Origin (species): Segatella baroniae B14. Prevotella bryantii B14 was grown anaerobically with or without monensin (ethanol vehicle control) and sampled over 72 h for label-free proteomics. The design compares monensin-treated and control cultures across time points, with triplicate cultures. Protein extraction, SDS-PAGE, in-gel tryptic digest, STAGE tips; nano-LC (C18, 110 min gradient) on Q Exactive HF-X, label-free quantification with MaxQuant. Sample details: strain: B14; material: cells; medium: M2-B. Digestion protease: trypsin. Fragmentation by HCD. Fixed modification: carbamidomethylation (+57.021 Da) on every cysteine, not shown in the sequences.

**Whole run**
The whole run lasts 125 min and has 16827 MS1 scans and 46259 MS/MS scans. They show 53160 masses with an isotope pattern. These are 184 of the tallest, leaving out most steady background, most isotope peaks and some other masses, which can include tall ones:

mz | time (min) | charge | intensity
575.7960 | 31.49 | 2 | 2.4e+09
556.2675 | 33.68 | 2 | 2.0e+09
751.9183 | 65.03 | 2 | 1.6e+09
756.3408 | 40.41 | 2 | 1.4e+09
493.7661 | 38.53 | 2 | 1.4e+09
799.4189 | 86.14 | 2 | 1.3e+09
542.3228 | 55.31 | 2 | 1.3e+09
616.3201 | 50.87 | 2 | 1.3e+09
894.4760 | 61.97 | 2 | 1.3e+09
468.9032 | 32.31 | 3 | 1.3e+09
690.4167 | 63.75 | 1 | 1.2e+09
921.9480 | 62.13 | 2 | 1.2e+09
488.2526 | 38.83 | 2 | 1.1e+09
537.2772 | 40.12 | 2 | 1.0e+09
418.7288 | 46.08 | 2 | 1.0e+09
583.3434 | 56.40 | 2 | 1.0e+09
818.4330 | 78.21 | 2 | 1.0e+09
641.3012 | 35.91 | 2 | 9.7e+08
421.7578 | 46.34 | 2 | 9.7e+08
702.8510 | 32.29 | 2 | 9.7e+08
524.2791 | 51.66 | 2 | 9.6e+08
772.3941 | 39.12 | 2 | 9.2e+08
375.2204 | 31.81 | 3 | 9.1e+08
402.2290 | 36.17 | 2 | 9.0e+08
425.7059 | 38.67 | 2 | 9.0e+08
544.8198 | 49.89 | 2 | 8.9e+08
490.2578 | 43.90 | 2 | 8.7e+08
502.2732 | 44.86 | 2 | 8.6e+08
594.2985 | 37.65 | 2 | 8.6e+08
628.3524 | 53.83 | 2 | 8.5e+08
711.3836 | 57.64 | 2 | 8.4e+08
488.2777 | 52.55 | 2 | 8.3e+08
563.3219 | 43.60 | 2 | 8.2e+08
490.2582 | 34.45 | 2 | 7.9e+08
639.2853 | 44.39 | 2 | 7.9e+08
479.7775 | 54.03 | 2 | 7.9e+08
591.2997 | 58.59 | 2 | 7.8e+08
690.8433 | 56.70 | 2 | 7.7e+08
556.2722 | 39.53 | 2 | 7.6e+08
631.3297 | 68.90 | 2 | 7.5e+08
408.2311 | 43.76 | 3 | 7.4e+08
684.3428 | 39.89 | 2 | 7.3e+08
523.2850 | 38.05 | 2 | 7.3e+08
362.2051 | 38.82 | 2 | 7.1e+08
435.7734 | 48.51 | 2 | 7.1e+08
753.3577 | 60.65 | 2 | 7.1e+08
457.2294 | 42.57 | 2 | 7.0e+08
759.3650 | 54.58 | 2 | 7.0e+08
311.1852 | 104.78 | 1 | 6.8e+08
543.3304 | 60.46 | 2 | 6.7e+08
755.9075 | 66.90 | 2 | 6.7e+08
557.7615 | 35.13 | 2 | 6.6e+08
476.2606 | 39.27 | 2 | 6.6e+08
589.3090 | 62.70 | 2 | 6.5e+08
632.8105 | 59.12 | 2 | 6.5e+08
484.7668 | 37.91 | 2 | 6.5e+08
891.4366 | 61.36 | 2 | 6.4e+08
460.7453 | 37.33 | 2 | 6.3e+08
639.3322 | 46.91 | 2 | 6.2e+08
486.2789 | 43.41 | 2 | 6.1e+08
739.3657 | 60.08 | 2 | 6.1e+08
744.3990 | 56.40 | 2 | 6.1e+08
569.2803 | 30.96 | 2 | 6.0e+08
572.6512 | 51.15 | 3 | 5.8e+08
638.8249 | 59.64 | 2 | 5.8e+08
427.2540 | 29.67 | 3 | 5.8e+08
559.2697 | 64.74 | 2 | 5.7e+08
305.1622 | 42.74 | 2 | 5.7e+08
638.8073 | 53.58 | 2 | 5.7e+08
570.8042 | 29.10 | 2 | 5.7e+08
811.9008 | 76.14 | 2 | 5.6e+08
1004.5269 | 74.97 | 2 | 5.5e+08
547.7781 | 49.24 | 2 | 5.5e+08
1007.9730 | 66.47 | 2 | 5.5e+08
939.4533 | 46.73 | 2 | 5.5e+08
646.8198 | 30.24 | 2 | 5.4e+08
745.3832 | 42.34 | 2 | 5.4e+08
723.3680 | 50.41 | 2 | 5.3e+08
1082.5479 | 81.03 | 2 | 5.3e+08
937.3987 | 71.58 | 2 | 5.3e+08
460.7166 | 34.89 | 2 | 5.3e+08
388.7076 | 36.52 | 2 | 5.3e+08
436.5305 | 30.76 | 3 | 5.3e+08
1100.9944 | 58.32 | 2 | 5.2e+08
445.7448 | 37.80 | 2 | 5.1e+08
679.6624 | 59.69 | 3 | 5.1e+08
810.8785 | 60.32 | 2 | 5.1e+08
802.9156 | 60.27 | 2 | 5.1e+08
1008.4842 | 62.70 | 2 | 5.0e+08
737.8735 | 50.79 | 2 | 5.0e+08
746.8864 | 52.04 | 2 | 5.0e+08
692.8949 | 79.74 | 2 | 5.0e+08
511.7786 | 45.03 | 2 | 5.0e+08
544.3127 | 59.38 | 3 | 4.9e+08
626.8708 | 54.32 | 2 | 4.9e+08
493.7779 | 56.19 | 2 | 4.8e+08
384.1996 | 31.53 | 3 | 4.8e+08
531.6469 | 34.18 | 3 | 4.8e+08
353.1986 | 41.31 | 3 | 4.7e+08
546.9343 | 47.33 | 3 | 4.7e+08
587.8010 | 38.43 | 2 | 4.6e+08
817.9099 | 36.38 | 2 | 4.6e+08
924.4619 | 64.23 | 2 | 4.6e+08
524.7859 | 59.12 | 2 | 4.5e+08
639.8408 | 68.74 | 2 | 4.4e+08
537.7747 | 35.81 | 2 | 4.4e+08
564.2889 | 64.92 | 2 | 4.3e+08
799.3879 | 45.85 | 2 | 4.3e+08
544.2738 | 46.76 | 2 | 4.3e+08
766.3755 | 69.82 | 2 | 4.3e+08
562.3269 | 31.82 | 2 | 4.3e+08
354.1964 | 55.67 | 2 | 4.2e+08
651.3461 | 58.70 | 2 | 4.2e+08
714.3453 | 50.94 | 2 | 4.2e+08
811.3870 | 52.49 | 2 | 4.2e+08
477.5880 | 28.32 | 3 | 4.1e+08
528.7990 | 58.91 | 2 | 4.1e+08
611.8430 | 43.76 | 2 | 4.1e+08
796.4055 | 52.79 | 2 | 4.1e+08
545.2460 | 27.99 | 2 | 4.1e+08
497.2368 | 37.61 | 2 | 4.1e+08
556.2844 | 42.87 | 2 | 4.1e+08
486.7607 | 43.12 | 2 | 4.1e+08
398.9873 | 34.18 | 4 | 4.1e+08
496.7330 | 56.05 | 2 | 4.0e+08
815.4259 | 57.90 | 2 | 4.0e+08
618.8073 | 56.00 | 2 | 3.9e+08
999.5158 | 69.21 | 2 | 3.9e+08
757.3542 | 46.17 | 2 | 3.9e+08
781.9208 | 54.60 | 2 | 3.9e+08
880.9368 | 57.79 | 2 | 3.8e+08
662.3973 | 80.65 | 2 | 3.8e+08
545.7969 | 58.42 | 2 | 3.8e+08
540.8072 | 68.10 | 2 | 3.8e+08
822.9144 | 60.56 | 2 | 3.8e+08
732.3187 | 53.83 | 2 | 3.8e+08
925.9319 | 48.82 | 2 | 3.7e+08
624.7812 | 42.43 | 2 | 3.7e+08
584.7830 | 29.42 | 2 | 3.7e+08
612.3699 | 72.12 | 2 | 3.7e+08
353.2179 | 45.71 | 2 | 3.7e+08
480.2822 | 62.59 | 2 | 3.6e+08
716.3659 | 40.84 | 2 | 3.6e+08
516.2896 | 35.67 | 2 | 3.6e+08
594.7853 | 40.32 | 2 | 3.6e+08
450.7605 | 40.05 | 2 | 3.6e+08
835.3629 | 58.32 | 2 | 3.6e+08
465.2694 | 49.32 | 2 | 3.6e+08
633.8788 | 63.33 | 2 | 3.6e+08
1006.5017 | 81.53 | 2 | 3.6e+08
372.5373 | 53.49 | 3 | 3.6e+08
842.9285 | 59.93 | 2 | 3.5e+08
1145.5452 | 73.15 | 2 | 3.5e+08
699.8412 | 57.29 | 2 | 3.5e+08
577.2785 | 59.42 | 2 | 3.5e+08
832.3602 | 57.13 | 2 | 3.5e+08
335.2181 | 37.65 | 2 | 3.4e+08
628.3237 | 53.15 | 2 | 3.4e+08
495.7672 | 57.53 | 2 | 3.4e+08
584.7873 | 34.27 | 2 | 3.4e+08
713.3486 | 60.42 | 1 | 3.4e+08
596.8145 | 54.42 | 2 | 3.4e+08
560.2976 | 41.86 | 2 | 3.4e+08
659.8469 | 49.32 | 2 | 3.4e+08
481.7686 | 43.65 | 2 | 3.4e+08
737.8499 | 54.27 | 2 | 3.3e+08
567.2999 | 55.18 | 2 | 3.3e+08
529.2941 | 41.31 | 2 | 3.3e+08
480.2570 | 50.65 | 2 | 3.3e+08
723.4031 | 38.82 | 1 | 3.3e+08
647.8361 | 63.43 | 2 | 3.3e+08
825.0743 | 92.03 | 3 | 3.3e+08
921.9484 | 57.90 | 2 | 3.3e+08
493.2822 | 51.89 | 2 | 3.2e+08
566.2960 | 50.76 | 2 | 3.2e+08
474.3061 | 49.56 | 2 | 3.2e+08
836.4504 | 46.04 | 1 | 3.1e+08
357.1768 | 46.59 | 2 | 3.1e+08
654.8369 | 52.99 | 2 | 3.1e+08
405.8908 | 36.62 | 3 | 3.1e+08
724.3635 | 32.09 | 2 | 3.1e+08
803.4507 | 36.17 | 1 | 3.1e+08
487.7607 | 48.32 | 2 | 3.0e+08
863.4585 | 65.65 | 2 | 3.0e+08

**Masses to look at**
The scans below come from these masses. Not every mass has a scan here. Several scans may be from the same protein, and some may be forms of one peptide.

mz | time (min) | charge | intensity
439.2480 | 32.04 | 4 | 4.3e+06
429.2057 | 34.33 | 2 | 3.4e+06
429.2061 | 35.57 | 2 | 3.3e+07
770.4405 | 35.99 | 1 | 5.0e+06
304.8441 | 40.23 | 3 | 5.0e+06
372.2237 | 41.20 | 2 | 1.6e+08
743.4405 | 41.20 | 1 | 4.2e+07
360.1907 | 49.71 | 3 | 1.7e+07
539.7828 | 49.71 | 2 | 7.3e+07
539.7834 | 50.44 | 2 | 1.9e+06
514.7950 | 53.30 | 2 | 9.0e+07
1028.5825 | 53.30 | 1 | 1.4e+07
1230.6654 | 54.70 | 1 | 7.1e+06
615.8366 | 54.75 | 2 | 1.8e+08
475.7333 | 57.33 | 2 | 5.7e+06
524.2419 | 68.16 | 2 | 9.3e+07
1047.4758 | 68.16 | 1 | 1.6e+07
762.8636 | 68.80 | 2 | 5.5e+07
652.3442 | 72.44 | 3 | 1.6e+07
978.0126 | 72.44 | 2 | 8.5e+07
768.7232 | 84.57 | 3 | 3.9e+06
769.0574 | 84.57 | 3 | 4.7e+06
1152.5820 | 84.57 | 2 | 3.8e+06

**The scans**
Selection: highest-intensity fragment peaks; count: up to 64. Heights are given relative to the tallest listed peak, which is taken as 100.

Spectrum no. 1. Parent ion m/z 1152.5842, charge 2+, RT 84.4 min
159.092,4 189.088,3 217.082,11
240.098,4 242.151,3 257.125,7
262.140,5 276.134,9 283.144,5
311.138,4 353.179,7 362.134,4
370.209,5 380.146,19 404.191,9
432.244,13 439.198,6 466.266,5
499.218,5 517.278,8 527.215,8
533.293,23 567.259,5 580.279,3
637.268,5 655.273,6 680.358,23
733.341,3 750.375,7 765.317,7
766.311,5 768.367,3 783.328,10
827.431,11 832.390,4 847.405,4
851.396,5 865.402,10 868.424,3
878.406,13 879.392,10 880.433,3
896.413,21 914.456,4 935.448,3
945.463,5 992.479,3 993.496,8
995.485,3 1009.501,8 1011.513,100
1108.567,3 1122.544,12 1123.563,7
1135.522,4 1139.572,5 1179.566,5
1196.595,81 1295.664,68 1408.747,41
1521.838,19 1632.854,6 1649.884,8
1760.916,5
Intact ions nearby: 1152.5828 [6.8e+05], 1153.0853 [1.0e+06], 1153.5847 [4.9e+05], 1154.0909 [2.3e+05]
Peptide candidates:
1. SEYFQQLIVGQPSFFTGLDK	high, 99%
Source protein: Endopeptidase PepO (pepO, D8DYM9, Segatella baroniae)
Explained peaks:
262.140,y2
432.244,y4
533.293,y5
680.358,y6
827.431,y7
914.456,y8
1011.513,y9
1139.572,y10
1196.595,y11
1295.664,y12
1408.747,y13
1521.838,y14
1649.884,y15
217.082,b2
380.146,b3
527.215,b4
655.273,b5
783.328,b6
896.413,b7
1009.501,b8
1108.567,b9
993.496,y9-H2O
1122.544,y10-NH3
1179.566,y11-NH3
1632.854,y15-NH3
1760.916,y16-NH3
362.134,b3-H2O
637.268,b5-H2O
765.317,b6-H2O
766.311,b6-NH3
878.406,b7-H2O
879.392,b7-NH3
992.479,b8-NH3
189.088,a2
499.218,a4
868.424,a7
242.151,int(QL)
257.125,int(QQ)
276.134,int(FQ)
283.144,int(YF-CO)
311.138,int(YF)
370.209,int(QQL)
404.191,int(FQQ)
439.198,int(YFQ)
517.278,int(FQQL)
567.259,int(YFQQ)
580.279,int(PSFFT)

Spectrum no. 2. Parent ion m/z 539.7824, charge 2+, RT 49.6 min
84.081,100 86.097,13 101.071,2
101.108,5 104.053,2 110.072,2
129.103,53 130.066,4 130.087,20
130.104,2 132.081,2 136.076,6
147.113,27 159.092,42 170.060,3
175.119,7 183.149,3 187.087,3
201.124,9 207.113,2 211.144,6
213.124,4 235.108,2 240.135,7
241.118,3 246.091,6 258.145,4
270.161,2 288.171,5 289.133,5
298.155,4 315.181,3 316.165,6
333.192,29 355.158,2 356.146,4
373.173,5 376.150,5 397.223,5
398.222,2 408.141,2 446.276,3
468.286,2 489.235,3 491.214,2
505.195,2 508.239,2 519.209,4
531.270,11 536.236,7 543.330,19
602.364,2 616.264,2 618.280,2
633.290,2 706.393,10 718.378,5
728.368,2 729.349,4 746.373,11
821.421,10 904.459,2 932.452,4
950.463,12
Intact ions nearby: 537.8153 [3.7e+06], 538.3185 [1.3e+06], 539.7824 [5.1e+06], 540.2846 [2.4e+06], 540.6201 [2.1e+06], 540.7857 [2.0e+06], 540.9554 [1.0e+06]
Peptide candidates:
1. KEDYPLWK	high, 99%
Source protein: Endopeptidase PepO (pepO, D8DYM9, Segatella baroniae)
Explained peaks:
147.113,y1
333.192,y2
446.276,y3
543.330,y4
706.393,y5
821.421,y6
950.463,y7
258.145,b2
373.173,b3
536.236,b4
633.290,b5
746.373,b6
932.452,b7
129.103,y1-H2O
130.087,y1-NH3
315.181,y2-H2O
316.165,y2-NH3
240.135,b2-H2O
241.118,b2-NH3
355.158,b3-H2O
356.146,b3-NH3
519.209,b4-NH3
616.264,b5-NH3
728.368,b6-H2O
729.349,b6-NH3
101.108,a1
508.239,a4
718.378,a6
904.459,a7
531.270,precursor-NH3^2
183.149,int(PL-CO)
211.144,int(PL)
376.150,int(DYP)
397.223,int(PLW)
408.141,int(EDY)
489.235,int(DYPL)
505.195,int(EDYP)
84.081,imm. K-NH3
86.097,imm. L/I
136.076,imm. Y
159.092,imm. W

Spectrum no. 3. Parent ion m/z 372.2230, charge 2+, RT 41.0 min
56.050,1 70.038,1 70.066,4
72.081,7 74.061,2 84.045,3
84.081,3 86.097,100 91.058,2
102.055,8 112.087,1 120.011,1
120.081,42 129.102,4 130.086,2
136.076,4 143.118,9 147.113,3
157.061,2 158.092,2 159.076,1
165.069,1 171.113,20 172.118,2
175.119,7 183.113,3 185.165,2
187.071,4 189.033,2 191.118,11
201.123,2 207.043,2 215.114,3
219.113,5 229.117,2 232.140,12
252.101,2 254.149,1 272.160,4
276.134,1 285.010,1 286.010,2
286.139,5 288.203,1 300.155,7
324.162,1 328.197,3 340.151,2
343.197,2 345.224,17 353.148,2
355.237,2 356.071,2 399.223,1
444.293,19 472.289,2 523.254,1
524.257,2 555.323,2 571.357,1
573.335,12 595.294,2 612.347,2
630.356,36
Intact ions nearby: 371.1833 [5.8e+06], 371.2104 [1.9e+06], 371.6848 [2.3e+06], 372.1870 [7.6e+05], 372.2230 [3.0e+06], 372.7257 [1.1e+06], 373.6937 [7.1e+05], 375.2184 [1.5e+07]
Peptide candidates:
1. LGEVLGR	high, 99%
Source protein: Endopeptidase PepO (pepO, D8DYM9, Segatella baroniae)
Explained peaks:
175.119,y1
232.140,y2
345.224,y3
444.293,y4
573.335,y5
630.356,y6
171.113,b2
300.155,b3
399.223,b4
158.092,y1-NH3
215.114,y2-NH3
328.197,y3-NH3
555.323,y5-H2O
612.347,y6-H2O
143.118,a2
272.160,a3
159.076,int(GE-CO)
187.071,int(GE)
201.123,int(EV-CO)
229.117,int(EV)
286.139,int(GEV)
72.081,imm. V
84.045,imm. E-H2O
86.097,imm. L/I
102.055,imm. E
112.087,imm. R-NH3
172.118,b2 M+1

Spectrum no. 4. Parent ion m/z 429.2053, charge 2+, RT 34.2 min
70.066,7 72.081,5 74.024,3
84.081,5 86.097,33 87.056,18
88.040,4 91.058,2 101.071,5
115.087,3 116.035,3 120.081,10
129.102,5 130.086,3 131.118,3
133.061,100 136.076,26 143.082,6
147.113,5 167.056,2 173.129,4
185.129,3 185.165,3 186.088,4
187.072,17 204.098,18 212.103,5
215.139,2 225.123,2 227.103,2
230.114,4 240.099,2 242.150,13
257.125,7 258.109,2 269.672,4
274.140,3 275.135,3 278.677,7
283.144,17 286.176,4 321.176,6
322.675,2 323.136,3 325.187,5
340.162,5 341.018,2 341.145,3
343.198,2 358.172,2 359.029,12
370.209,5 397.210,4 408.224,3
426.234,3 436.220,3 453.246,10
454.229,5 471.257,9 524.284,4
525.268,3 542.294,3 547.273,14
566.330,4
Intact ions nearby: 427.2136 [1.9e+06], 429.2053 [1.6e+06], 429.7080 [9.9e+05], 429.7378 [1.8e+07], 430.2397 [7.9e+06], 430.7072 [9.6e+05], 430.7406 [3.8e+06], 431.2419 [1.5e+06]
Peptide candidates:
1. YFPESSK	medium, 80%
Source protein: Endopeptidase PepO (pepO, D8DYM9, Segatella baroniae), if the peptide is right
Explained peaks:
147.113,y1
321.176,y3
547.273,y5
274.140,y5^2
129.102,y1-H2O
130.086,y1-NH3
283.144,a2
70.066,imm. P
84.081,imm. K-NH3
120.081,imm. F
136.076,imm. Y

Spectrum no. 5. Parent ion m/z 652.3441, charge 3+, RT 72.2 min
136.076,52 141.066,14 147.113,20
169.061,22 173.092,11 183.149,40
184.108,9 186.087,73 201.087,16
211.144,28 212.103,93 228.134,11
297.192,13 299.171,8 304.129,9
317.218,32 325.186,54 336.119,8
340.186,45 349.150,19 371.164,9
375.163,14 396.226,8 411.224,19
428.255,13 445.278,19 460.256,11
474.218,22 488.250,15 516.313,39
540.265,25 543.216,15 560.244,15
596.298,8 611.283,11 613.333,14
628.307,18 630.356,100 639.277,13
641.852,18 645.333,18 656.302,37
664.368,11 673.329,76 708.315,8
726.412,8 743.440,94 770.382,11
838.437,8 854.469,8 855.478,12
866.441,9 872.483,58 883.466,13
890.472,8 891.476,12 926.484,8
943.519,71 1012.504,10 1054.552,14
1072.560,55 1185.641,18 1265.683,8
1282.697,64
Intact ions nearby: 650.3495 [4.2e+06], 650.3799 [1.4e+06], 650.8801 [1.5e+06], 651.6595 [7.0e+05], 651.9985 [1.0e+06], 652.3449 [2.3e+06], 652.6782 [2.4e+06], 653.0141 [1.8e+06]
Peptide candidates:
1. ANYPNIPLEAELNAQGIK	high, 99%
Source protein: Endopeptidase PepO (pepO, D8DYM9, Segatella baroniae)
Explained peaks:
147.113,y1
317.218,y3
445.278,y4
516.313,y5
630.356,y6
743.440,y7
872.483,y8
943.519,y9
1072.560,y10
1185.641,y11
1282.697,y12
641.852,y12^2
186.087,b2
349.150,b3
560.244,b5
673.329,b6
770.382,b7
883.466,b8
1012.504,b9
613.333,y6-NH3
726.412,y7-NH3
854.469,y8-H2O
926.484,y9-NH3
1054.552,y10-H2O
169.061,b2-NH3
543.216,b5-NH3
656.302,b6-NH3
866.441,b8-NH3
645.333,a6
173.092,int(EA-CO)
183.149,int(IP-CO)
184.108,int(PN-CO)
201.087,int(EA)
211.144,int(IP)
212.103,int(PN)
228.134,int(NI)
299.171,int(LNA)
325.186,int(PNI)
340.186,int(PLE)
371.164,int(NAQG)
375.163,int(NYP)
411.224,int(PLEA)
488.250,int(YPNI)
540.265,int(PLEAE)
664.368,int(PNIPLE)
136.076,imm. Y

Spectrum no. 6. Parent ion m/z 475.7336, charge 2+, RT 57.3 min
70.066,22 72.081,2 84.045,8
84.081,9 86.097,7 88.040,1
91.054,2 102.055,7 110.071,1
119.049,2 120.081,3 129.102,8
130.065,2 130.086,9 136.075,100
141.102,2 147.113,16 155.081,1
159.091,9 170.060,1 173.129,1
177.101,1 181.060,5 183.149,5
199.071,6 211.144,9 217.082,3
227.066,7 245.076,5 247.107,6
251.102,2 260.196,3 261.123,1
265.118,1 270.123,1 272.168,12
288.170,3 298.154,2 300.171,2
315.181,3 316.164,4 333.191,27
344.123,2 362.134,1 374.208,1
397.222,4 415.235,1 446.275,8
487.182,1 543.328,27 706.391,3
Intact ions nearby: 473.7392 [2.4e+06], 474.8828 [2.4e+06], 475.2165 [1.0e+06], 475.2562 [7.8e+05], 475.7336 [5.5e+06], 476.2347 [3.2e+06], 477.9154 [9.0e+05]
Relative to scan 2, this peptide measures about 128.10 Da lighter. The peaks in common include that scan's y1, y2, y3, y4 and y5. Moved by the same mass: scan 2's b3 to 245.076 (b2 here).
Peptide candidates:
1. EDYPLWK	high, 99%
Source protein: Endopeptidase PepO (pepO, D8DYM9, Segatella baroniae)
Explained peaks:
147.113,y1
333.191,y2
446.275,y3
543.328,y4
272.168,y4^2
706.391,y5
245.076,b2
129.102,y1-H2O
130.086,y1-NH3
315.181,y2-H2O
316.164,y2-NH3
227.066,b2-H2O
487.182,b4-H2O
102.055,a1
217.082,a2
183.149,int(PL-CO)
211.144,int(PL)
261.123,int(YP)
300.171,int(LW)
374.208,int(YPL)
397.222,int(PLW)
70.066,imm. P
84.045,imm. E-H2O
84.081,imm. K-NH3
86.097,imm. L/I
88.040,imm. D
136.075,imm. Y
159.091,imm. W

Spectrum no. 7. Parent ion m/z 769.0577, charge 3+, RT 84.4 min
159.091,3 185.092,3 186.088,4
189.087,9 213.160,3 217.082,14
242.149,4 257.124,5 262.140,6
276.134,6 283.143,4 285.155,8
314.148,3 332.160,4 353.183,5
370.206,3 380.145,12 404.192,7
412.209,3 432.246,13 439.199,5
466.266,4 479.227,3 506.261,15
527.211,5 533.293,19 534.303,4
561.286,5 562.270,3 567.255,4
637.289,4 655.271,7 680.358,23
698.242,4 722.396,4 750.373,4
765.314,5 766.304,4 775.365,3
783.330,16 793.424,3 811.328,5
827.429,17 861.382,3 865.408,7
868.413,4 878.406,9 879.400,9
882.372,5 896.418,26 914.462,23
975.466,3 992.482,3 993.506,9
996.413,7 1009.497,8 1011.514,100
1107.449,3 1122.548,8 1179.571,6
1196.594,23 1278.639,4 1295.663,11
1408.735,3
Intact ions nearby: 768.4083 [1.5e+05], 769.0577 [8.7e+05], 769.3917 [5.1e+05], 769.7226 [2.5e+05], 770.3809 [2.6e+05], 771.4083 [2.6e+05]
Peptide candidates:
1. SEYFQQLIVGQPSFFTGLDK picked at isotope +1	high, 99%
Source protein: Endopeptidase PepO (pepO, D8DYM9, Segatella baroniae)
Explained peaks:
262.140,y2
432.246,y4
533.293,y5
680.358,y6
827.429,y7
914.462,y8
1011.514,y9
506.261,y9^2
1196.594,y11
1295.663,y12
1408.735,y13
217.082,b2
380.145,b3
527.211,b4
655.271,b5
783.330,b6
896.418,b7
1009.497,b8
993.506,y9-H2O
1122.548,y10-NH3
561.286,y10-H2O^2
1179.571,y11-NH3
1278.639,y12-NH3
765.314,b6-H2O
766.304,b6-NH3
878.406,b7-H2O
189.087,a2
185.092,int(PS)
186.088,int(GQ)
213.160,int(IV)
242.149,int(QL)
257.124,int(QQ)
276.134,int(FQ)
285.155,int(VGQ)
314.148,int(PSF-H2O)
332.160,int(PSF)
370.206,int(QQL)
404.192,int(FQQ)
439.199,int(YFQ)
479.227,int(PSFF)
567.255,int(YFQQ)

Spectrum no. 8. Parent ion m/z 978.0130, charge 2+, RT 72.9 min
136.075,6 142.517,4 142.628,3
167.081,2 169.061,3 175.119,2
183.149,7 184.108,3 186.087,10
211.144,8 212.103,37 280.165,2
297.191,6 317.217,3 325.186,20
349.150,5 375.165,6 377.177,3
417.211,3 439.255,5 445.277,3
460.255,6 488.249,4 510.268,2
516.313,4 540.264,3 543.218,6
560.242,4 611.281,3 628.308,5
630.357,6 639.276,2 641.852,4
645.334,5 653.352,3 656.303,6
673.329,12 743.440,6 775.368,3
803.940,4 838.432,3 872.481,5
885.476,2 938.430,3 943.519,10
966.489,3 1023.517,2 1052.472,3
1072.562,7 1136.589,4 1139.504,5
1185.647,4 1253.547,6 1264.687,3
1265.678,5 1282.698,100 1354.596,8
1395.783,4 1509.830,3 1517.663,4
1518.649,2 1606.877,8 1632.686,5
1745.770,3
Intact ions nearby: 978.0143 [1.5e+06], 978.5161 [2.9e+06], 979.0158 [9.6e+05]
Same neutral mass as scan 5, at another charge. Shared peaks include scan 5's y6, y7, y8, y9, y10, y11, y12 and y12^2.
Peptide candidates:
1. ANYPNIPLEAELNAQGIK	high, 99%
Source protein: Endopeptidase PepO (pepO, D8DYM9, Segatella baroniae)
Explained peaks:
317.217,y3
445.277,y4
516.313,y5
630.357,y6
743.440,y7
872.481,y8
943.519,y9
1072.562,y10
1185.647,y11
1282.698,y12
641.852,y12^2
1395.783,y13
1509.830,y14
1606.877,y15
803.940,y15^2
885.476,y16^2
186.087,b2
349.150,b3
560.242,b5
673.329,b6
1264.687,y12-H2O
1265.678,y12-NH3
169.061,b2-NH3
543.218,b5-NH3
656.303,b6-NH3
645.334,a6
183.149,int(IP-CO)
184.108,int(PN-CO)
211.144,int(IP)
212.103,int(PN)
325.186,int(PNI)
375.165,int(NYP)
488.249,int(YPNI)
540.264,int(PLEAE)
653.352,int(PLEAEL)
136.075,imm. Y

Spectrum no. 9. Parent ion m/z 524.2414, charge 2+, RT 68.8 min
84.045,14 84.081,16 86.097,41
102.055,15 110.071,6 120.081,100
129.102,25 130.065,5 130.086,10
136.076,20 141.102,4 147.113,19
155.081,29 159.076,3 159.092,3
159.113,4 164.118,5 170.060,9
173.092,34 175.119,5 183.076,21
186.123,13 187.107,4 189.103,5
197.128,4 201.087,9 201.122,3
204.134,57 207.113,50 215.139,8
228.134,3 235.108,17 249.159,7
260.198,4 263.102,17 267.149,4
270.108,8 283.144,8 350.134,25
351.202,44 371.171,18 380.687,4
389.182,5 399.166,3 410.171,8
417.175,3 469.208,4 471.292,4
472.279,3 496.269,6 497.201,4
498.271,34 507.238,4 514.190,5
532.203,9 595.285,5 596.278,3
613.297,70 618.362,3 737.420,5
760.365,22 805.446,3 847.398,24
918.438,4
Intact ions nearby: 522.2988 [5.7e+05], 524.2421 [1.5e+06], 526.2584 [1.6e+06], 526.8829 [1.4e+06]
Peptide candidates:
1. EASFDFFGK	high, 99%
Source protein: Endopeptidase PepO (pepO, D8DYM9, Segatella baroniae)
Explained peaks:
147.113,y1
204.134,y2
351.202,y3
498.271,y4
613.297,y5
760.365,y6
380.687,y6^2
847.398,y7
918.438,y8
201.087,b2
129.102,y1-H2O
130.086,y1-NH3
186.123,y2-H2O
187.107,y2-NH3
595.285,y5-H2O
183.076,b2-H2O
270.108,b3-H2O
417.175,b4-H2O
532.203,b5-H2O
102.055,a1
173.092,a2
159.076,int(AS)
207.113,int(SF-CO)
235.108,int(SF)
263.102,int(FD)
350.134,int(SFD)
410.171,int(FDF)
497.201,int(SFDF)
84.045,imm. E-H2O
84.081,imm. K-NH3
120.081,imm. F

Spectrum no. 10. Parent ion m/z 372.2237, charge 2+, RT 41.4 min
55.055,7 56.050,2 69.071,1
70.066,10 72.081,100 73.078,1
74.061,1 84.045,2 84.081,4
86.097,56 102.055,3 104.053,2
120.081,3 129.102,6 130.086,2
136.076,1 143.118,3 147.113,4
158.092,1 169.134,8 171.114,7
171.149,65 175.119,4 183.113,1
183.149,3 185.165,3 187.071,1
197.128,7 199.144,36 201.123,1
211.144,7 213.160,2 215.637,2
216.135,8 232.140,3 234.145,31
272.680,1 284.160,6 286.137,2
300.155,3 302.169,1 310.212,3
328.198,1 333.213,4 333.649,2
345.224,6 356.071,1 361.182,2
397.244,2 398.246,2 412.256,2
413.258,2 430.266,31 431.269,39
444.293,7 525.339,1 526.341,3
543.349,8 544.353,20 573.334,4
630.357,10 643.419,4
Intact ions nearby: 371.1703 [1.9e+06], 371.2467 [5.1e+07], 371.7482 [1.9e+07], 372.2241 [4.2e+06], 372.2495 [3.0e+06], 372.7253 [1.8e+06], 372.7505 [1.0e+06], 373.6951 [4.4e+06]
Same precursor as scan 3 and at about the same time. The peaks in common include that scan's b2, b3, y1, y2, y3, y4, y5 and y6.
Peptide candidates:
1. LGEVLGR	high, 99%
Source protein: Endopeptidase PepO (pepO, D8DYM9, Segatella baroniae)
Explained peaks:
175.119,y1
232.140,y2
345.224,y3
444.293,y4
573.334,y5
630.357,y6
171.114,b2
300.155,b3
158.092,y1-NH3
328.198,y3-NH3
143.118,a2
286.137,int(GEV)
72.081,imm. V
84.045,imm. E-H2O
86.097,imm. L/I
102.055,imm. E

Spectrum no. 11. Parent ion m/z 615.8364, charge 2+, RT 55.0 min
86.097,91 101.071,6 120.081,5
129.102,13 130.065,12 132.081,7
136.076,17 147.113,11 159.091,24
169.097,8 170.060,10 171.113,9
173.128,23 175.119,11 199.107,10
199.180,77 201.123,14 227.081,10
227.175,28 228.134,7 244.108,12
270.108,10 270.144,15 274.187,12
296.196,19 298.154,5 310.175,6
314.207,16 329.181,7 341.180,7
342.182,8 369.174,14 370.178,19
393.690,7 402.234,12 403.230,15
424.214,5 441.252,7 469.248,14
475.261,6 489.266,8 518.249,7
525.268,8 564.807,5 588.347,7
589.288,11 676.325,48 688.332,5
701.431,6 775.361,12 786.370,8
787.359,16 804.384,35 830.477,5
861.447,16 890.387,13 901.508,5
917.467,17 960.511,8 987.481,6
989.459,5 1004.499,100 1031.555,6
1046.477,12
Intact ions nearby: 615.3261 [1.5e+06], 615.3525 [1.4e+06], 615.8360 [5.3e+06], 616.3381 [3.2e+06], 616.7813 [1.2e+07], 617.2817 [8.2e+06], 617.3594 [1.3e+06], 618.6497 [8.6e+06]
Peptide candidates:
1. LISLQSADEVR	high, 99%
Source protein: Endopeptidase PepO (pepO, D8DYM9, Segatella baroniae)
Explained peaks:
175.119,y1
274.187,y2
403.230,y3
589.288,y5
676.325,y6
804.384,y7
917.467,y8
1004.499,y9
227.175,b2
314.207,b3
786.370,y7-H2O
787.359,y7-NH3
393.690,y7-H2O^2
987.481,y9-NH3
296.196,b3-H2O
199.180,a2
173.128,int(IS-CO)
201.123,int(IS)
329.181,int(SLQ)
86.097,imm. L/I
101.071,imm. Q
Probable co-eluting peptide: WGVDSYTNYK, charge 2, m/z 616.78; its peaks: y1 147.113, b2 244.108, y2 310.175, y4 525.268, y5 688.332, y6 775.361, y7 890.387, y8 989.459, y9 1046.477

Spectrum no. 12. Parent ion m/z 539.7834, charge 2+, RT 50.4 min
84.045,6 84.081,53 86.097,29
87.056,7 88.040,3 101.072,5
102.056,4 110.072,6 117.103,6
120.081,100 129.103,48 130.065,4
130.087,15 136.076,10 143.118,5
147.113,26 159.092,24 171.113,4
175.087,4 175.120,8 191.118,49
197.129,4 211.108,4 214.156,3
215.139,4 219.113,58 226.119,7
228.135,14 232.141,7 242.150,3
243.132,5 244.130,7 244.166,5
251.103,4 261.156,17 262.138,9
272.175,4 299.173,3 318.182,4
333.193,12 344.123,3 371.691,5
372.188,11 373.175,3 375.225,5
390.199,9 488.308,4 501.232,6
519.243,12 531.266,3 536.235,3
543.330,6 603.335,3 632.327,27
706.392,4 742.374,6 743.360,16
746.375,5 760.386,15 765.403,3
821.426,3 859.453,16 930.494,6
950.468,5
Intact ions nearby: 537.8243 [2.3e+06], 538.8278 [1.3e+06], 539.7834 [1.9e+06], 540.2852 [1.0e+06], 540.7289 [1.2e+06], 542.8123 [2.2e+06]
Same precursor as scan 2. Shared peaks include scan 2's b4, b6, y1, y2, y4, y5, y6 and y7.
Peptide candidates:
1. KEDYPLWK	fairly high, 95%
Source protein: Endopeptidase PepO (pepO, D8DYM9, Segatella baroniae)
Explained peaks:
147.113,y1
333.193,y2
543.330,y4
706.392,y5
821.426,y6
950.468,y7
373.175,b3
536.235,b4
746.375,b6
129.103,y1-H2O
130.087,y1-NH3
531.266,precursor-NH3^2
84.045,imm. E-H2O
84.081,imm. K-NH3
86.097,imm. L/I
88.040,imm. D
102.056,imm. E
136.076,imm. Y
159.092,imm. W
Probable co-eluting peptide: FAVQLEENK, charge 2, m/z 539.28; its peaks: b2 219.113, y2 261.156, b3 318.182, y3 390.199, y4 519.243, y5 632.327, y6 760.386, y7 859.453, y8 930.494

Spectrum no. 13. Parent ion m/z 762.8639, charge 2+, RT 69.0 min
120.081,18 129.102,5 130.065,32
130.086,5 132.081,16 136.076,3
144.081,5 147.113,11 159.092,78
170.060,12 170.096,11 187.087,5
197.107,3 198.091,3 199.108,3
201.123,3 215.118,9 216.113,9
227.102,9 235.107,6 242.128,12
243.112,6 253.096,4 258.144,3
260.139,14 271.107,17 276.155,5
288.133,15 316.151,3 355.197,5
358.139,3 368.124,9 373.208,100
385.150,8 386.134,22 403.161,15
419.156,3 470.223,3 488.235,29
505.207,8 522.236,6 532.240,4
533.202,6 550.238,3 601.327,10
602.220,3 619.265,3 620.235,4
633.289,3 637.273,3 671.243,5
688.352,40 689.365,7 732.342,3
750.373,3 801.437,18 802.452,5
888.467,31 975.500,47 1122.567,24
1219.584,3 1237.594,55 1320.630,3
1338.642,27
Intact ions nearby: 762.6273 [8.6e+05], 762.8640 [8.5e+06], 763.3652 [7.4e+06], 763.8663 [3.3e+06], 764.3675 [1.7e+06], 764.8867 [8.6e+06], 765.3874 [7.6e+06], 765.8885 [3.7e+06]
Peptide candidates:
1. WTDFSSLSIDPEK	high, 99%
Source protein: Endopeptidase PepO (pepO, D8DYM9, Segatella baroniae)
Explained peaks:
147.113,y1
276.155,y2
373.208,y3
488.235,y4
688.352,y6
801.437,y7
888.467,y8
975.500,y9
1122.567,y10
1237.594,y11
1338.642,y12
288.133,b2
403.161,b3
129.102,y1-H2O
130.086,y1-NH3
258.144,y2-H2O
355.197,y3-H2O
470.223,y4-H2O
1219.584,y11-H2O
1320.630,y12-H2O
385.150,b3-H2O
260.139,a2
199.108,int(PE-CO)
201.123,int(SL)
227.102,int(PE)
235.107,int(FS)
316.151,int(SID)
120.081,imm. F
159.092,imm. W

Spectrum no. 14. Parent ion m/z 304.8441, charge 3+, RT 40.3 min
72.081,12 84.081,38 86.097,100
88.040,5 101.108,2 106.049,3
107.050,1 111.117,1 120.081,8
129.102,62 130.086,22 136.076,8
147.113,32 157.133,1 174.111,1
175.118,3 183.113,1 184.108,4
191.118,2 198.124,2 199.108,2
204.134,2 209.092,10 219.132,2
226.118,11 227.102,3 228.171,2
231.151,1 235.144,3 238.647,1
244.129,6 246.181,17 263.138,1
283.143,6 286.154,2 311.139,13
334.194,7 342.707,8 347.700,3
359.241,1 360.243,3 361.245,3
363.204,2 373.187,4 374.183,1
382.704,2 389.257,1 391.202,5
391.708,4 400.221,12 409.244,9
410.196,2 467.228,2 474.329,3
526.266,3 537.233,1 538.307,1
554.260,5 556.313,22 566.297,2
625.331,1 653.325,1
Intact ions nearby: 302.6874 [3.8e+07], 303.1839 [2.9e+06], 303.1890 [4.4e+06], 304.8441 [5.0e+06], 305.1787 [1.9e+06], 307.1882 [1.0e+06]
Peptide candidates:
1. LDKFYVK	high, 99%
Source protein: Endopeptidase PepO (pepO, D8DYM9, Segatella baroniae)
Explained peaks:
147.113,y1
246.181,y2
409.244,y3
556.313,y4
342.707,y5^2
400.221,y6^2
129.102,y1-H2O
130.086,y1-NH3
228.171,y2-H2O
334.194,y5-NH3^2
391.708,y6-NH3^2
244.129,b4-NH3^2
235.144,int(YV-CO)
263.138,int(YV)
283.143,int(FY-CO)
311.139,int(FY)
554.260,int(DKFY)
72.081,imm. V
84.081,imm. K-NH3
86.097,imm. L/I
88.040,imm. D
101.108,imm. K
120.081,imm. F
136.076,imm. Y

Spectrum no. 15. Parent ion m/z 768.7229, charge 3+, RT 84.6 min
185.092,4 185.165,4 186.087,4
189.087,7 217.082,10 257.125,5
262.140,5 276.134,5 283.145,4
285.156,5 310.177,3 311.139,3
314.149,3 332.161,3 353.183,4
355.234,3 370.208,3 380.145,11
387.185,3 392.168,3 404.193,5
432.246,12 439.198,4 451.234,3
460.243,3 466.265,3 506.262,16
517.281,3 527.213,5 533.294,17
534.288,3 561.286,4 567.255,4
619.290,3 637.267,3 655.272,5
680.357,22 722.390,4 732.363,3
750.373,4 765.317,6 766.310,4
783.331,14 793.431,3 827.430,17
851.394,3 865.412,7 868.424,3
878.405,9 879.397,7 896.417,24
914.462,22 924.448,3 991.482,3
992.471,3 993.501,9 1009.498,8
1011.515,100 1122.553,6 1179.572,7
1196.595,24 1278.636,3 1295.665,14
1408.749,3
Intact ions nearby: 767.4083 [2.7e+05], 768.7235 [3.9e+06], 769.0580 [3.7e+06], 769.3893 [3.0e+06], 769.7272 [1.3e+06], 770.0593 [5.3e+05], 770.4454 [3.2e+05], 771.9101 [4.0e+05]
Same neutral mass as scan 1, in a different charge state and at about the same time. Shared peaks include scan 1's y5, y6, y7, y8, y9, y11, y12 and y13.
Peptide candidates:
1. SEYFQQLIVGQPSFFTGLDK	high, 99%
Source protein: Endopeptidase PepO (pepO, D8DYM9, Segatella baroniae)
Explained peaks:
262.140,y2
432.246,y4
533.294,y5
680.357,y6
827.430,y7
914.462,y8
1011.515,y9
506.262,y9^2
1196.595,y11
1295.665,y12
1408.749,y13
217.082,b2
380.145,b3
527.213,b4
655.272,b5
783.331,b6
896.417,b7
1009.498,b8
993.501,y9-H2O
1122.553,y10-NH3
561.286,y10-H2O^2
1179.572,y11-NH3
1278.636,y12-NH3
637.267,b5-H2O
765.317,b6-H2O
766.310,b6-NH3
878.405,b7-H2O
879.397,b7-NH3
991.482,b8-H2O
992.471,b8-NH3
189.087,a2
868.424,a7
185.092,int(PS)
186.087,int(GQ)
257.125,int(QQ)
276.134,int(FQ)
283.145,int(YF-CO)
285.156,int(VGQ)
311.139,int(YF)
314.149,int(PSF-H2O)
332.161,int(PSF)
355.234,int(QLI)
370.208,int(QQL)
387.185,int(TGLD)
404.193,int(FQQ)
439.198,int(YFQ)
517.281,int(FQQL)
567.255,int(YFQQ)

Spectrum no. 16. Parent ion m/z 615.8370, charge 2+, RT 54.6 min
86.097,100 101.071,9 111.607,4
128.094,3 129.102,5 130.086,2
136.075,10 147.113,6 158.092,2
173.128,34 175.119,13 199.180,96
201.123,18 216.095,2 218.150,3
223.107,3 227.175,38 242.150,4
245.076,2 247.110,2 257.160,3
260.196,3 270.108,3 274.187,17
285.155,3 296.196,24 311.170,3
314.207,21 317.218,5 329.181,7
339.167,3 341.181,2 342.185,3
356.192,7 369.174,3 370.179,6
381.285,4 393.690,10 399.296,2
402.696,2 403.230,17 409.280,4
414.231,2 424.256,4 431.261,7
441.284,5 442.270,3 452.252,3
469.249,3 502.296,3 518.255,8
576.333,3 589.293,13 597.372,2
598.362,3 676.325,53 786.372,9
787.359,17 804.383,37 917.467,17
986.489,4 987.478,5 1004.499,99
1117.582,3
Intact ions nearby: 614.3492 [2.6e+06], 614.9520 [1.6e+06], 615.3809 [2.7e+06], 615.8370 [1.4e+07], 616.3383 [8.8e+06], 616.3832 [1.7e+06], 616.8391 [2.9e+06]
Same precursor as scan 11 and at about the same time. The peaks in common include scan 11's y1, y2, y3, y5, y6, y7, y8 and y9.
Peptide candidates:
1. LISLQSADEVR	high, 99%
Source protein: Endopeptidase PepO (pepO, D8DYM9, Segatella baroniae)
Explained peaks:
175.119,y1
274.187,y2
403.230,y3
518.255,y4
589.293,y5
676.325,y6
804.383,y7
402.696,y7^2
917.467,y8
1004.499,y9
1117.582,y10
227.175,b2
314.207,b3
158.092,y1-NH3
257.160,y2-NH3
786.372,y7-H2O
787.359,y7-NH3
393.690,y7-H2O^2
986.489,y9-H2O
987.478,y9-NH3
296.196,b3-H2O
409.280,b4-H2O
199.180,a2
173.128,int(IS-CO)
201.123,int(IS)
242.150,int(LQ)
245.076,int(DE)
311.170,int(SLQ-H2O)
329.181,int(SLQ)
86.097,imm. L/I
101.071,imm. Q

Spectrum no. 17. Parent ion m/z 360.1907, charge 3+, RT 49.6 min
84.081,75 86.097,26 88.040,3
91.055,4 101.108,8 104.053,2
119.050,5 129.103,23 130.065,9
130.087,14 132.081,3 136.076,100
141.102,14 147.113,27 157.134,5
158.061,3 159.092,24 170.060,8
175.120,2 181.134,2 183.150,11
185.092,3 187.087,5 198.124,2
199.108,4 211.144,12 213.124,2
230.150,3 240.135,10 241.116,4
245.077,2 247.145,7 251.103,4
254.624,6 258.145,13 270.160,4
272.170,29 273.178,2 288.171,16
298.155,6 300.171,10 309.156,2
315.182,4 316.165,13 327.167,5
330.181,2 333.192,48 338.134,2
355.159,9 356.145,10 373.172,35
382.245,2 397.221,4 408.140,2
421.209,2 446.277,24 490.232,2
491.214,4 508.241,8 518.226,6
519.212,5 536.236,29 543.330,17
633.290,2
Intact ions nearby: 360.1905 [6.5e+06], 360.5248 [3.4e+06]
Same neutral mass as scan 2, in a different charge state and at about the same time. Shared peaks include scan 2's b2, b3, b4, b5, y1, y2, y3 and y4.
Peptide candidates:
1. KEDYPLWK	high, 99%
Source protein: Endopeptidase PepO (pepO, D8DYM9, Segatella baroniae)
Explained peaks:
147.113,y1
333.192,y2
446.277,y3
543.330,y4
272.170,y4^2
258.145,b2
373.172,b3
187.087,b3^2
536.236,b4
633.290,b5
129.103,y1-H2O
130.087,y1-NH3
315.182,y2-H2O
316.165,y2-NH3
240.135,b2-H2O
241.116,b2-NH3
355.159,b3-H2O
356.145,b3-NH3
518.226,b4-H2O
519.212,b4-NH3
101.108,a1
230.150,a2
508.241,a4
183.150,int(PL-CO)
211.144,int(PL)
245.077,int(ED)
300.171,int(LW)
397.221,int(PLW)
408.140,int(EDY)
84.081,imm. K-NH3
86.097,imm. L/I
88.040,imm. D
136.076,imm. Y
159.092,imm. W

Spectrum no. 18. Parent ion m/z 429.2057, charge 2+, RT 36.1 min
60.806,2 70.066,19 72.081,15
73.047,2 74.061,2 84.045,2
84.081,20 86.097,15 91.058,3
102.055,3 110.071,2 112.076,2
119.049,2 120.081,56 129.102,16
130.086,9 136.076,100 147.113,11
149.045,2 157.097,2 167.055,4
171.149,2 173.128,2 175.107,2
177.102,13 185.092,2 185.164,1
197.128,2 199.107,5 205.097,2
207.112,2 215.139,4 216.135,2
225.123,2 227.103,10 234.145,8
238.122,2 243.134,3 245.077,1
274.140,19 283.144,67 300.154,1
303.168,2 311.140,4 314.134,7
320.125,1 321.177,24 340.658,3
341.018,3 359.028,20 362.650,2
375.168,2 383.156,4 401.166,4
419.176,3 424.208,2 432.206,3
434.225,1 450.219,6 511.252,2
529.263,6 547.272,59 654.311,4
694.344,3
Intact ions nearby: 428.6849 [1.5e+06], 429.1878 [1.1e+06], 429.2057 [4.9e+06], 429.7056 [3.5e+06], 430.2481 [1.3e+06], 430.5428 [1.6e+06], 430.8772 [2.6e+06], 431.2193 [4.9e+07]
Peptide candidates:
1. YFPESSK	high, 99%
Source protein: Endopeptidase PepO (pepO, D8DYM9, Segatella baroniae)
Explained peaks:
147.113,y1
234.145,y2
321.177,y3
450.219,y4
547.272,y5
274.140,y5^2
694.344,y6
311.140,b2
129.102,y1-H2O
130.086,y1-NH3
216.135,y2-H2O
303.168,y3-H2O
432.206,y4-H2O
529.263,y5-H2O
283.144,a2
199.107,int(PE-CO)
227.103,int(PE)
314.134,int(PES)
401.166,int(PESS)
70.066,imm. P
84.045,imm. E-H2O
84.081,imm. K-NH3
102.055,imm. E
120.081,imm. F
136.076,imm. Y

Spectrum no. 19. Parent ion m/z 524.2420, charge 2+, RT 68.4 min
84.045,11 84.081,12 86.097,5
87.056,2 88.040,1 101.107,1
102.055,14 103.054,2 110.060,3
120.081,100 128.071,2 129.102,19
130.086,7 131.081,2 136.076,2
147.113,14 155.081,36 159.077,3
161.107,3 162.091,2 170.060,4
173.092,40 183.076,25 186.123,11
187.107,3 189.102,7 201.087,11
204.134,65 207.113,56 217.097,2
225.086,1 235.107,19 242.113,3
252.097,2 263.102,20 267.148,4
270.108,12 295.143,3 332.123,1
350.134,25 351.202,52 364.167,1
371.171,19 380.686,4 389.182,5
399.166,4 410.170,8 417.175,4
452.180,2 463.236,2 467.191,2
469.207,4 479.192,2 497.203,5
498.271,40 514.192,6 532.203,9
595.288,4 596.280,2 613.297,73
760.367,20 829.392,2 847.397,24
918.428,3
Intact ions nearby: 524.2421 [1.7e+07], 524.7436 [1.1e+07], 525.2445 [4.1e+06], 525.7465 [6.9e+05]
Same precursor as scan 9 and at about the same time. Recurring here: scan 9's y2, y3, y4, y5, y6, y6^2, y7 and y8.
Peptide candidates:
1. EASFDFFGK	high, 99%
Source protein: Endopeptidase PepO (pepO, D8DYM9, Segatella baroniae)
Explained peaks:
147.113,y1
204.134,y2
351.202,y3
498.271,y4
613.297,y5
760.367,y6
380.686,y6^2
847.397,y7
918.428,y8
201.087,b2
129.102,y1-H2O
130.086,y1-NH3
186.123,y2-H2O
187.107,y2-NH3
595.288,y5-H2O
829.392,y7-H2O
183.076,b2-H2O
270.108,b3-H2O
417.175,b4-H2O
532.203,b5-H2O
102.055,a1
173.092,a2
131.081,int(AS-CO)
159.077,int(AS)
207.113,int(SF-CO)
217.097,int(SF-H2O)
235.107,int(SF)
263.102,int(FD)
267.148,int(FF-CO)
295.143,int(FF)
332.123,int(SFD-H2O)
350.134,int(SFD)
410.170,int(FDF)
467.191,int(DFFG)
497.203,int(SFDF)
84.045,imm. E-H2O
84.081,imm. K-NH3
88.040,imm. D
101.107,imm. K
120.081,imm. F

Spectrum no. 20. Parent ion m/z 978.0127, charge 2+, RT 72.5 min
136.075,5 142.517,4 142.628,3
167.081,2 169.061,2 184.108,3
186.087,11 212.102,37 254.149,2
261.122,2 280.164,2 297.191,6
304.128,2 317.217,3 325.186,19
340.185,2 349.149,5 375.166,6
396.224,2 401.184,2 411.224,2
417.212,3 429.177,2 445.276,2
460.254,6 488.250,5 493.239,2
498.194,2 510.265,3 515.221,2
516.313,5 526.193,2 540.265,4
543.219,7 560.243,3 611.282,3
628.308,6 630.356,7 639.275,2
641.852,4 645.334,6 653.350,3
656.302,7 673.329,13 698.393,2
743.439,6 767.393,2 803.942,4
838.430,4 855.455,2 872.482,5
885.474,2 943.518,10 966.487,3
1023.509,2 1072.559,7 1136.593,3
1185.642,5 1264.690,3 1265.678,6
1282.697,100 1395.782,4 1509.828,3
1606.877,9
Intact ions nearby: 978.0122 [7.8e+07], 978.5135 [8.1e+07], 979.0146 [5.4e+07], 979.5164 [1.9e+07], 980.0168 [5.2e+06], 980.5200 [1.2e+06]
The same neutral mass as scan 5, in a different charge state and at about the same time. Recurring here: scan 5's y6, y7, y8, y9, y10, y11, y12 and y12^2.
Peptide candidates:
1. ANYPNIPLEAELNAQGIK	high, 99%
Source protein: Endopeptidase PepO (pepO, D8DYM9, Segatella baroniae)
Explained peaks:
317.217,y3
445.276,y4
516.313,y5
630.356,y6
743.439,y7
872.482,y8
943.518,y9
1072.559,y10
1185.642,y11
1282.697,y12
641.852,y12^2
1395.782,y13
698.393,y13^2
1509.828,y14
1606.877,y15
803.942,y15^2
885.474,y16^2
186.087,b2
349.149,b3
560.243,b5
673.329,b6
855.455,y8-NH3
1264.690,y12-H2O
1265.678,y12-NH3
169.061,b2-NH3
429.177,b4-NH3
543.219,b5-NH3
656.302,b6-NH3
645.334,a6
184.108,int(PN-CO)
212.102,int(PN)
261.122,int(YP)
325.186,int(PNI)
340.185,int(PLE)
375.166,int(NYP)
411.224,int(PLEA)
488.250,int(YPNI)
540.265,int(PLEAE)
653.350,int(PLEAEL)
136.075,imm. Y

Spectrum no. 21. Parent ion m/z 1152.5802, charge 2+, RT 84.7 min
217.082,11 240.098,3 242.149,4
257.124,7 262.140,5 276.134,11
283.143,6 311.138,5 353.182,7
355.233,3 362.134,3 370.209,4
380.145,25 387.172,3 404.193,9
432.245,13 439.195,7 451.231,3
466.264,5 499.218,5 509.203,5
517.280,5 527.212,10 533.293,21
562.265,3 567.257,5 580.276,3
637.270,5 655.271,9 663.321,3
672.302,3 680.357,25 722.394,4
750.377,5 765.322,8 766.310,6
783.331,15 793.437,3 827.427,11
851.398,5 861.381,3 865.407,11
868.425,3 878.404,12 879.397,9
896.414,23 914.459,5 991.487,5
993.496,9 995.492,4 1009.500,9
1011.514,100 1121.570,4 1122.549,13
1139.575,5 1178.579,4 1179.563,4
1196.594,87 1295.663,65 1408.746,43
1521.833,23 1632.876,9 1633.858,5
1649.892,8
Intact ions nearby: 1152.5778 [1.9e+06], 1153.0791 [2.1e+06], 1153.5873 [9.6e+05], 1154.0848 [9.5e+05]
Same neutral mass as scan 15, in a different charge state and at about the same time. Shared peaks include that scan's y5, y6, y7, y8, y9, y11, y12 and y13.
Peptide candidates:
1. SEYFQQLIVGQPSFFTGLDK	high, 99%
Source protein: Endopeptidase PepO (pepO, D8DYM9, Segatella baroniae)
Explained peaks:
262.140,y2
432.245,y4
533.293,y5
680.357,y6
827.427,y7
914.459,y8
1011.514,y9
1139.575,y10
1196.594,y11
1295.663,y12
1408.746,y13
1521.833,y14
1649.892,y15
217.082,b2
380.145,b3
527.212,b4
655.271,b5
783.331,b6
896.414,b7
1009.500,b8
993.496,y9-H2O
1121.570,y10-H2O
1122.549,y10-NH3
1178.579,y11-H2O
1179.563,y11-NH3
1632.876,y15-NH3
362.134,b3-H2O
509.203,b4-H2O
765.322,b6-H2O
766.310,b6-NH3
878.404,b7-H2O
991.487,b8-H2O
499.218,a4
868.425,a7
242.149,int(QL)
257.124,int(QQ)
276.134,int(FQ)
283.143,int(YF-CO)
311.138,int(YF)
355.233,int(QLI)
370.209,int(QQL)
404.193,int(FQQ)
439.195,int(YFQ)
517.280,int(FQQL)
567.257,int(YFQQ)
580.276,int(PSFFT)

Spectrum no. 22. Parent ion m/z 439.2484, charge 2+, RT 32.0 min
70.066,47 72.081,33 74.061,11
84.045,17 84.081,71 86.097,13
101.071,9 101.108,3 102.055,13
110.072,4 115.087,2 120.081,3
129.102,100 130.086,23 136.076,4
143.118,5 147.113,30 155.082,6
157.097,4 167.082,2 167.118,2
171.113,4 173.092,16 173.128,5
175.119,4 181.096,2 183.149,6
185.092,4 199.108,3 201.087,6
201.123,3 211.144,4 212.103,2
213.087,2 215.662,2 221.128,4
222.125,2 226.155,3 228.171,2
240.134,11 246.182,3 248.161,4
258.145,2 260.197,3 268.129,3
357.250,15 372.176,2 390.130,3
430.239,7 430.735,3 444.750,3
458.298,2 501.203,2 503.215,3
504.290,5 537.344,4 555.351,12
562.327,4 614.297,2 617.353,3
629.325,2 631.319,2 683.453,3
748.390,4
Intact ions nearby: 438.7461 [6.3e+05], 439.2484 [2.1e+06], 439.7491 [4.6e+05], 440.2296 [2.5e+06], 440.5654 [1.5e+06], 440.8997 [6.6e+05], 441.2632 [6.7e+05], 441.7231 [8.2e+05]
Peptide candidates:
1. KMEELVK picked at isotope +1	low, 55%
Source protein: Endopeptidase PepO (pepO, D8DYM9, Segatella baroniae), if the peptide is right
Explained peaks:
147.113,y1
246.182,y2
617.353,y5
748.390,y6
631.319,b5
129.102,y1-H2O
130.086,y1-NH3
228.171,y2-H2O
501.203,b4-NH3
101.108,a1
430.239,precursor-NH3^2
372.176,int(EEL)
390.130,int(MEE)
503.215,int(MEEL)
72.081,imm. V
84.045,imm. E-H2O
84.081,imm. K-NH3
86.097,imm. L/I
102.055,imm. E

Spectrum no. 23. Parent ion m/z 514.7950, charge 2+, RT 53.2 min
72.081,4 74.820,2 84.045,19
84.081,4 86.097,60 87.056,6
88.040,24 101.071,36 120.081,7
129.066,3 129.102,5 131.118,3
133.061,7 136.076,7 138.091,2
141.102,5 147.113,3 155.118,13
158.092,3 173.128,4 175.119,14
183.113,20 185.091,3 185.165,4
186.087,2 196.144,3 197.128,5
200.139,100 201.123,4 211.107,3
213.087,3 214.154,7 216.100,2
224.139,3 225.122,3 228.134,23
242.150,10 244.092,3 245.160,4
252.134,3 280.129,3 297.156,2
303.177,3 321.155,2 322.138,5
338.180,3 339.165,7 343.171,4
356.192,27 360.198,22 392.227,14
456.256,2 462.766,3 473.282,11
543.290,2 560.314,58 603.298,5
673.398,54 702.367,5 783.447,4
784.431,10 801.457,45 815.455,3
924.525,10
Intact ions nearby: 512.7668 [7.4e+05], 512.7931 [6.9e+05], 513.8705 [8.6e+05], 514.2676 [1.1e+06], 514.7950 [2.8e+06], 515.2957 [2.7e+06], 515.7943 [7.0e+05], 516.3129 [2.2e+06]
Peptide candidates:
1. NLQISLGQR	high, 99%
Source protein: Endopeptidase PepO (pepO, D8DYM9, Segatella baroniae)
Explained peaks:
175.119,y1
303.177,y2
360.198,y3
473.282,y4
560.314,y5
673.398,y6
801.457,y7
228.134,b2
356.192,b3
158.092,y1-NH3
343.171,y3-NH3
456.256,y4-NH3
543.290,y5-NH3
783.447,y7-H2O
784.431,y7-NH3
392.227,y7-H2O^2
211.107,b2-NH3
338.180,b3-H2O
339.165,b3-NH3
87.056,a1
200.139,a2
173.128,int(IS-CO)
183.113,int(IS-H2O)
186.087,int(GQ)
201.123,int(IS)
214.154,int(LQ-CO)
242.150,int(LQ)
84.045,imm. Q-NH3
86.097,imm. L/I
101.071,imm. Q

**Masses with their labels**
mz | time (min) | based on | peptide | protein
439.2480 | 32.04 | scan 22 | KMEELVK picked at isotope +1 (uncertain) | pepO, if the peptide is right
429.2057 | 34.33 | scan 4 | YFPESSK (uncertain) | pepO, if the peptide is right
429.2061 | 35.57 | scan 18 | YFPESSK | pepO
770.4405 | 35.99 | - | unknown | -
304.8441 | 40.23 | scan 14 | LDKFYVK | pepO
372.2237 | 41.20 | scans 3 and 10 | LGEVLGR | pepO
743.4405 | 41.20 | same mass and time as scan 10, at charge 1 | LGEVLGR | pepO
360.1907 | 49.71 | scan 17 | KEDYPLWK | pepO
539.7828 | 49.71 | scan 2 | KEDYPLWK | pepO
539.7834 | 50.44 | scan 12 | KEDYPLWK | pepO
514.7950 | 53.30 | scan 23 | NLQISLGQR | pepO
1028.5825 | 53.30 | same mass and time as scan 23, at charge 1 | NLQISLGQR | pepO
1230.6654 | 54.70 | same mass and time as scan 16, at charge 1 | LISLQSADEVR | pepO
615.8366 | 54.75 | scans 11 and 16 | LISLQSADEVR | pepO
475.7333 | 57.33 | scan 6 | EDYPLWK | pepO
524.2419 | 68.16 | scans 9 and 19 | EASFDFFGK | pepO
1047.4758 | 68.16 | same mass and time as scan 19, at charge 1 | EASFDFFGK | pepO
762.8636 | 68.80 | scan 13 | WTDFSSLSIDPEK | pepO
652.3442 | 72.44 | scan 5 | ANYPNIPLEAELNAQGIK | pepO
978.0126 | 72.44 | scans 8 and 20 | ANYPNIPLEAELNAQGIK | pepO
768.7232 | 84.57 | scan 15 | SEYFQQLIVGQPSFFTGLDK | pepO
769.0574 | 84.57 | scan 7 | SEYFQQLIVGQPSFFTGLDK picked at isotope +1 | pepO
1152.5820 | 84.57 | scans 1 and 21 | SEYFQQLIVGQPSFFTGLDK | pepO

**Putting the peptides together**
- Scans 1, 2, 3, 5, 6, 7, 8, 9, 10, 11, 12, 13, 14, 15, 16, 17, 18, 19, 20, 21 and 23: 11 peptides of Endopeptidase PepO (pepO, D8DYM9, Segatella baroniae). These scans cover residues 246-294, 315-323, 329-336, 346-352, 358-364, 373-381, 400-406 and 413-425 of its 668 residues. Scans 4 and 22 may belong here too.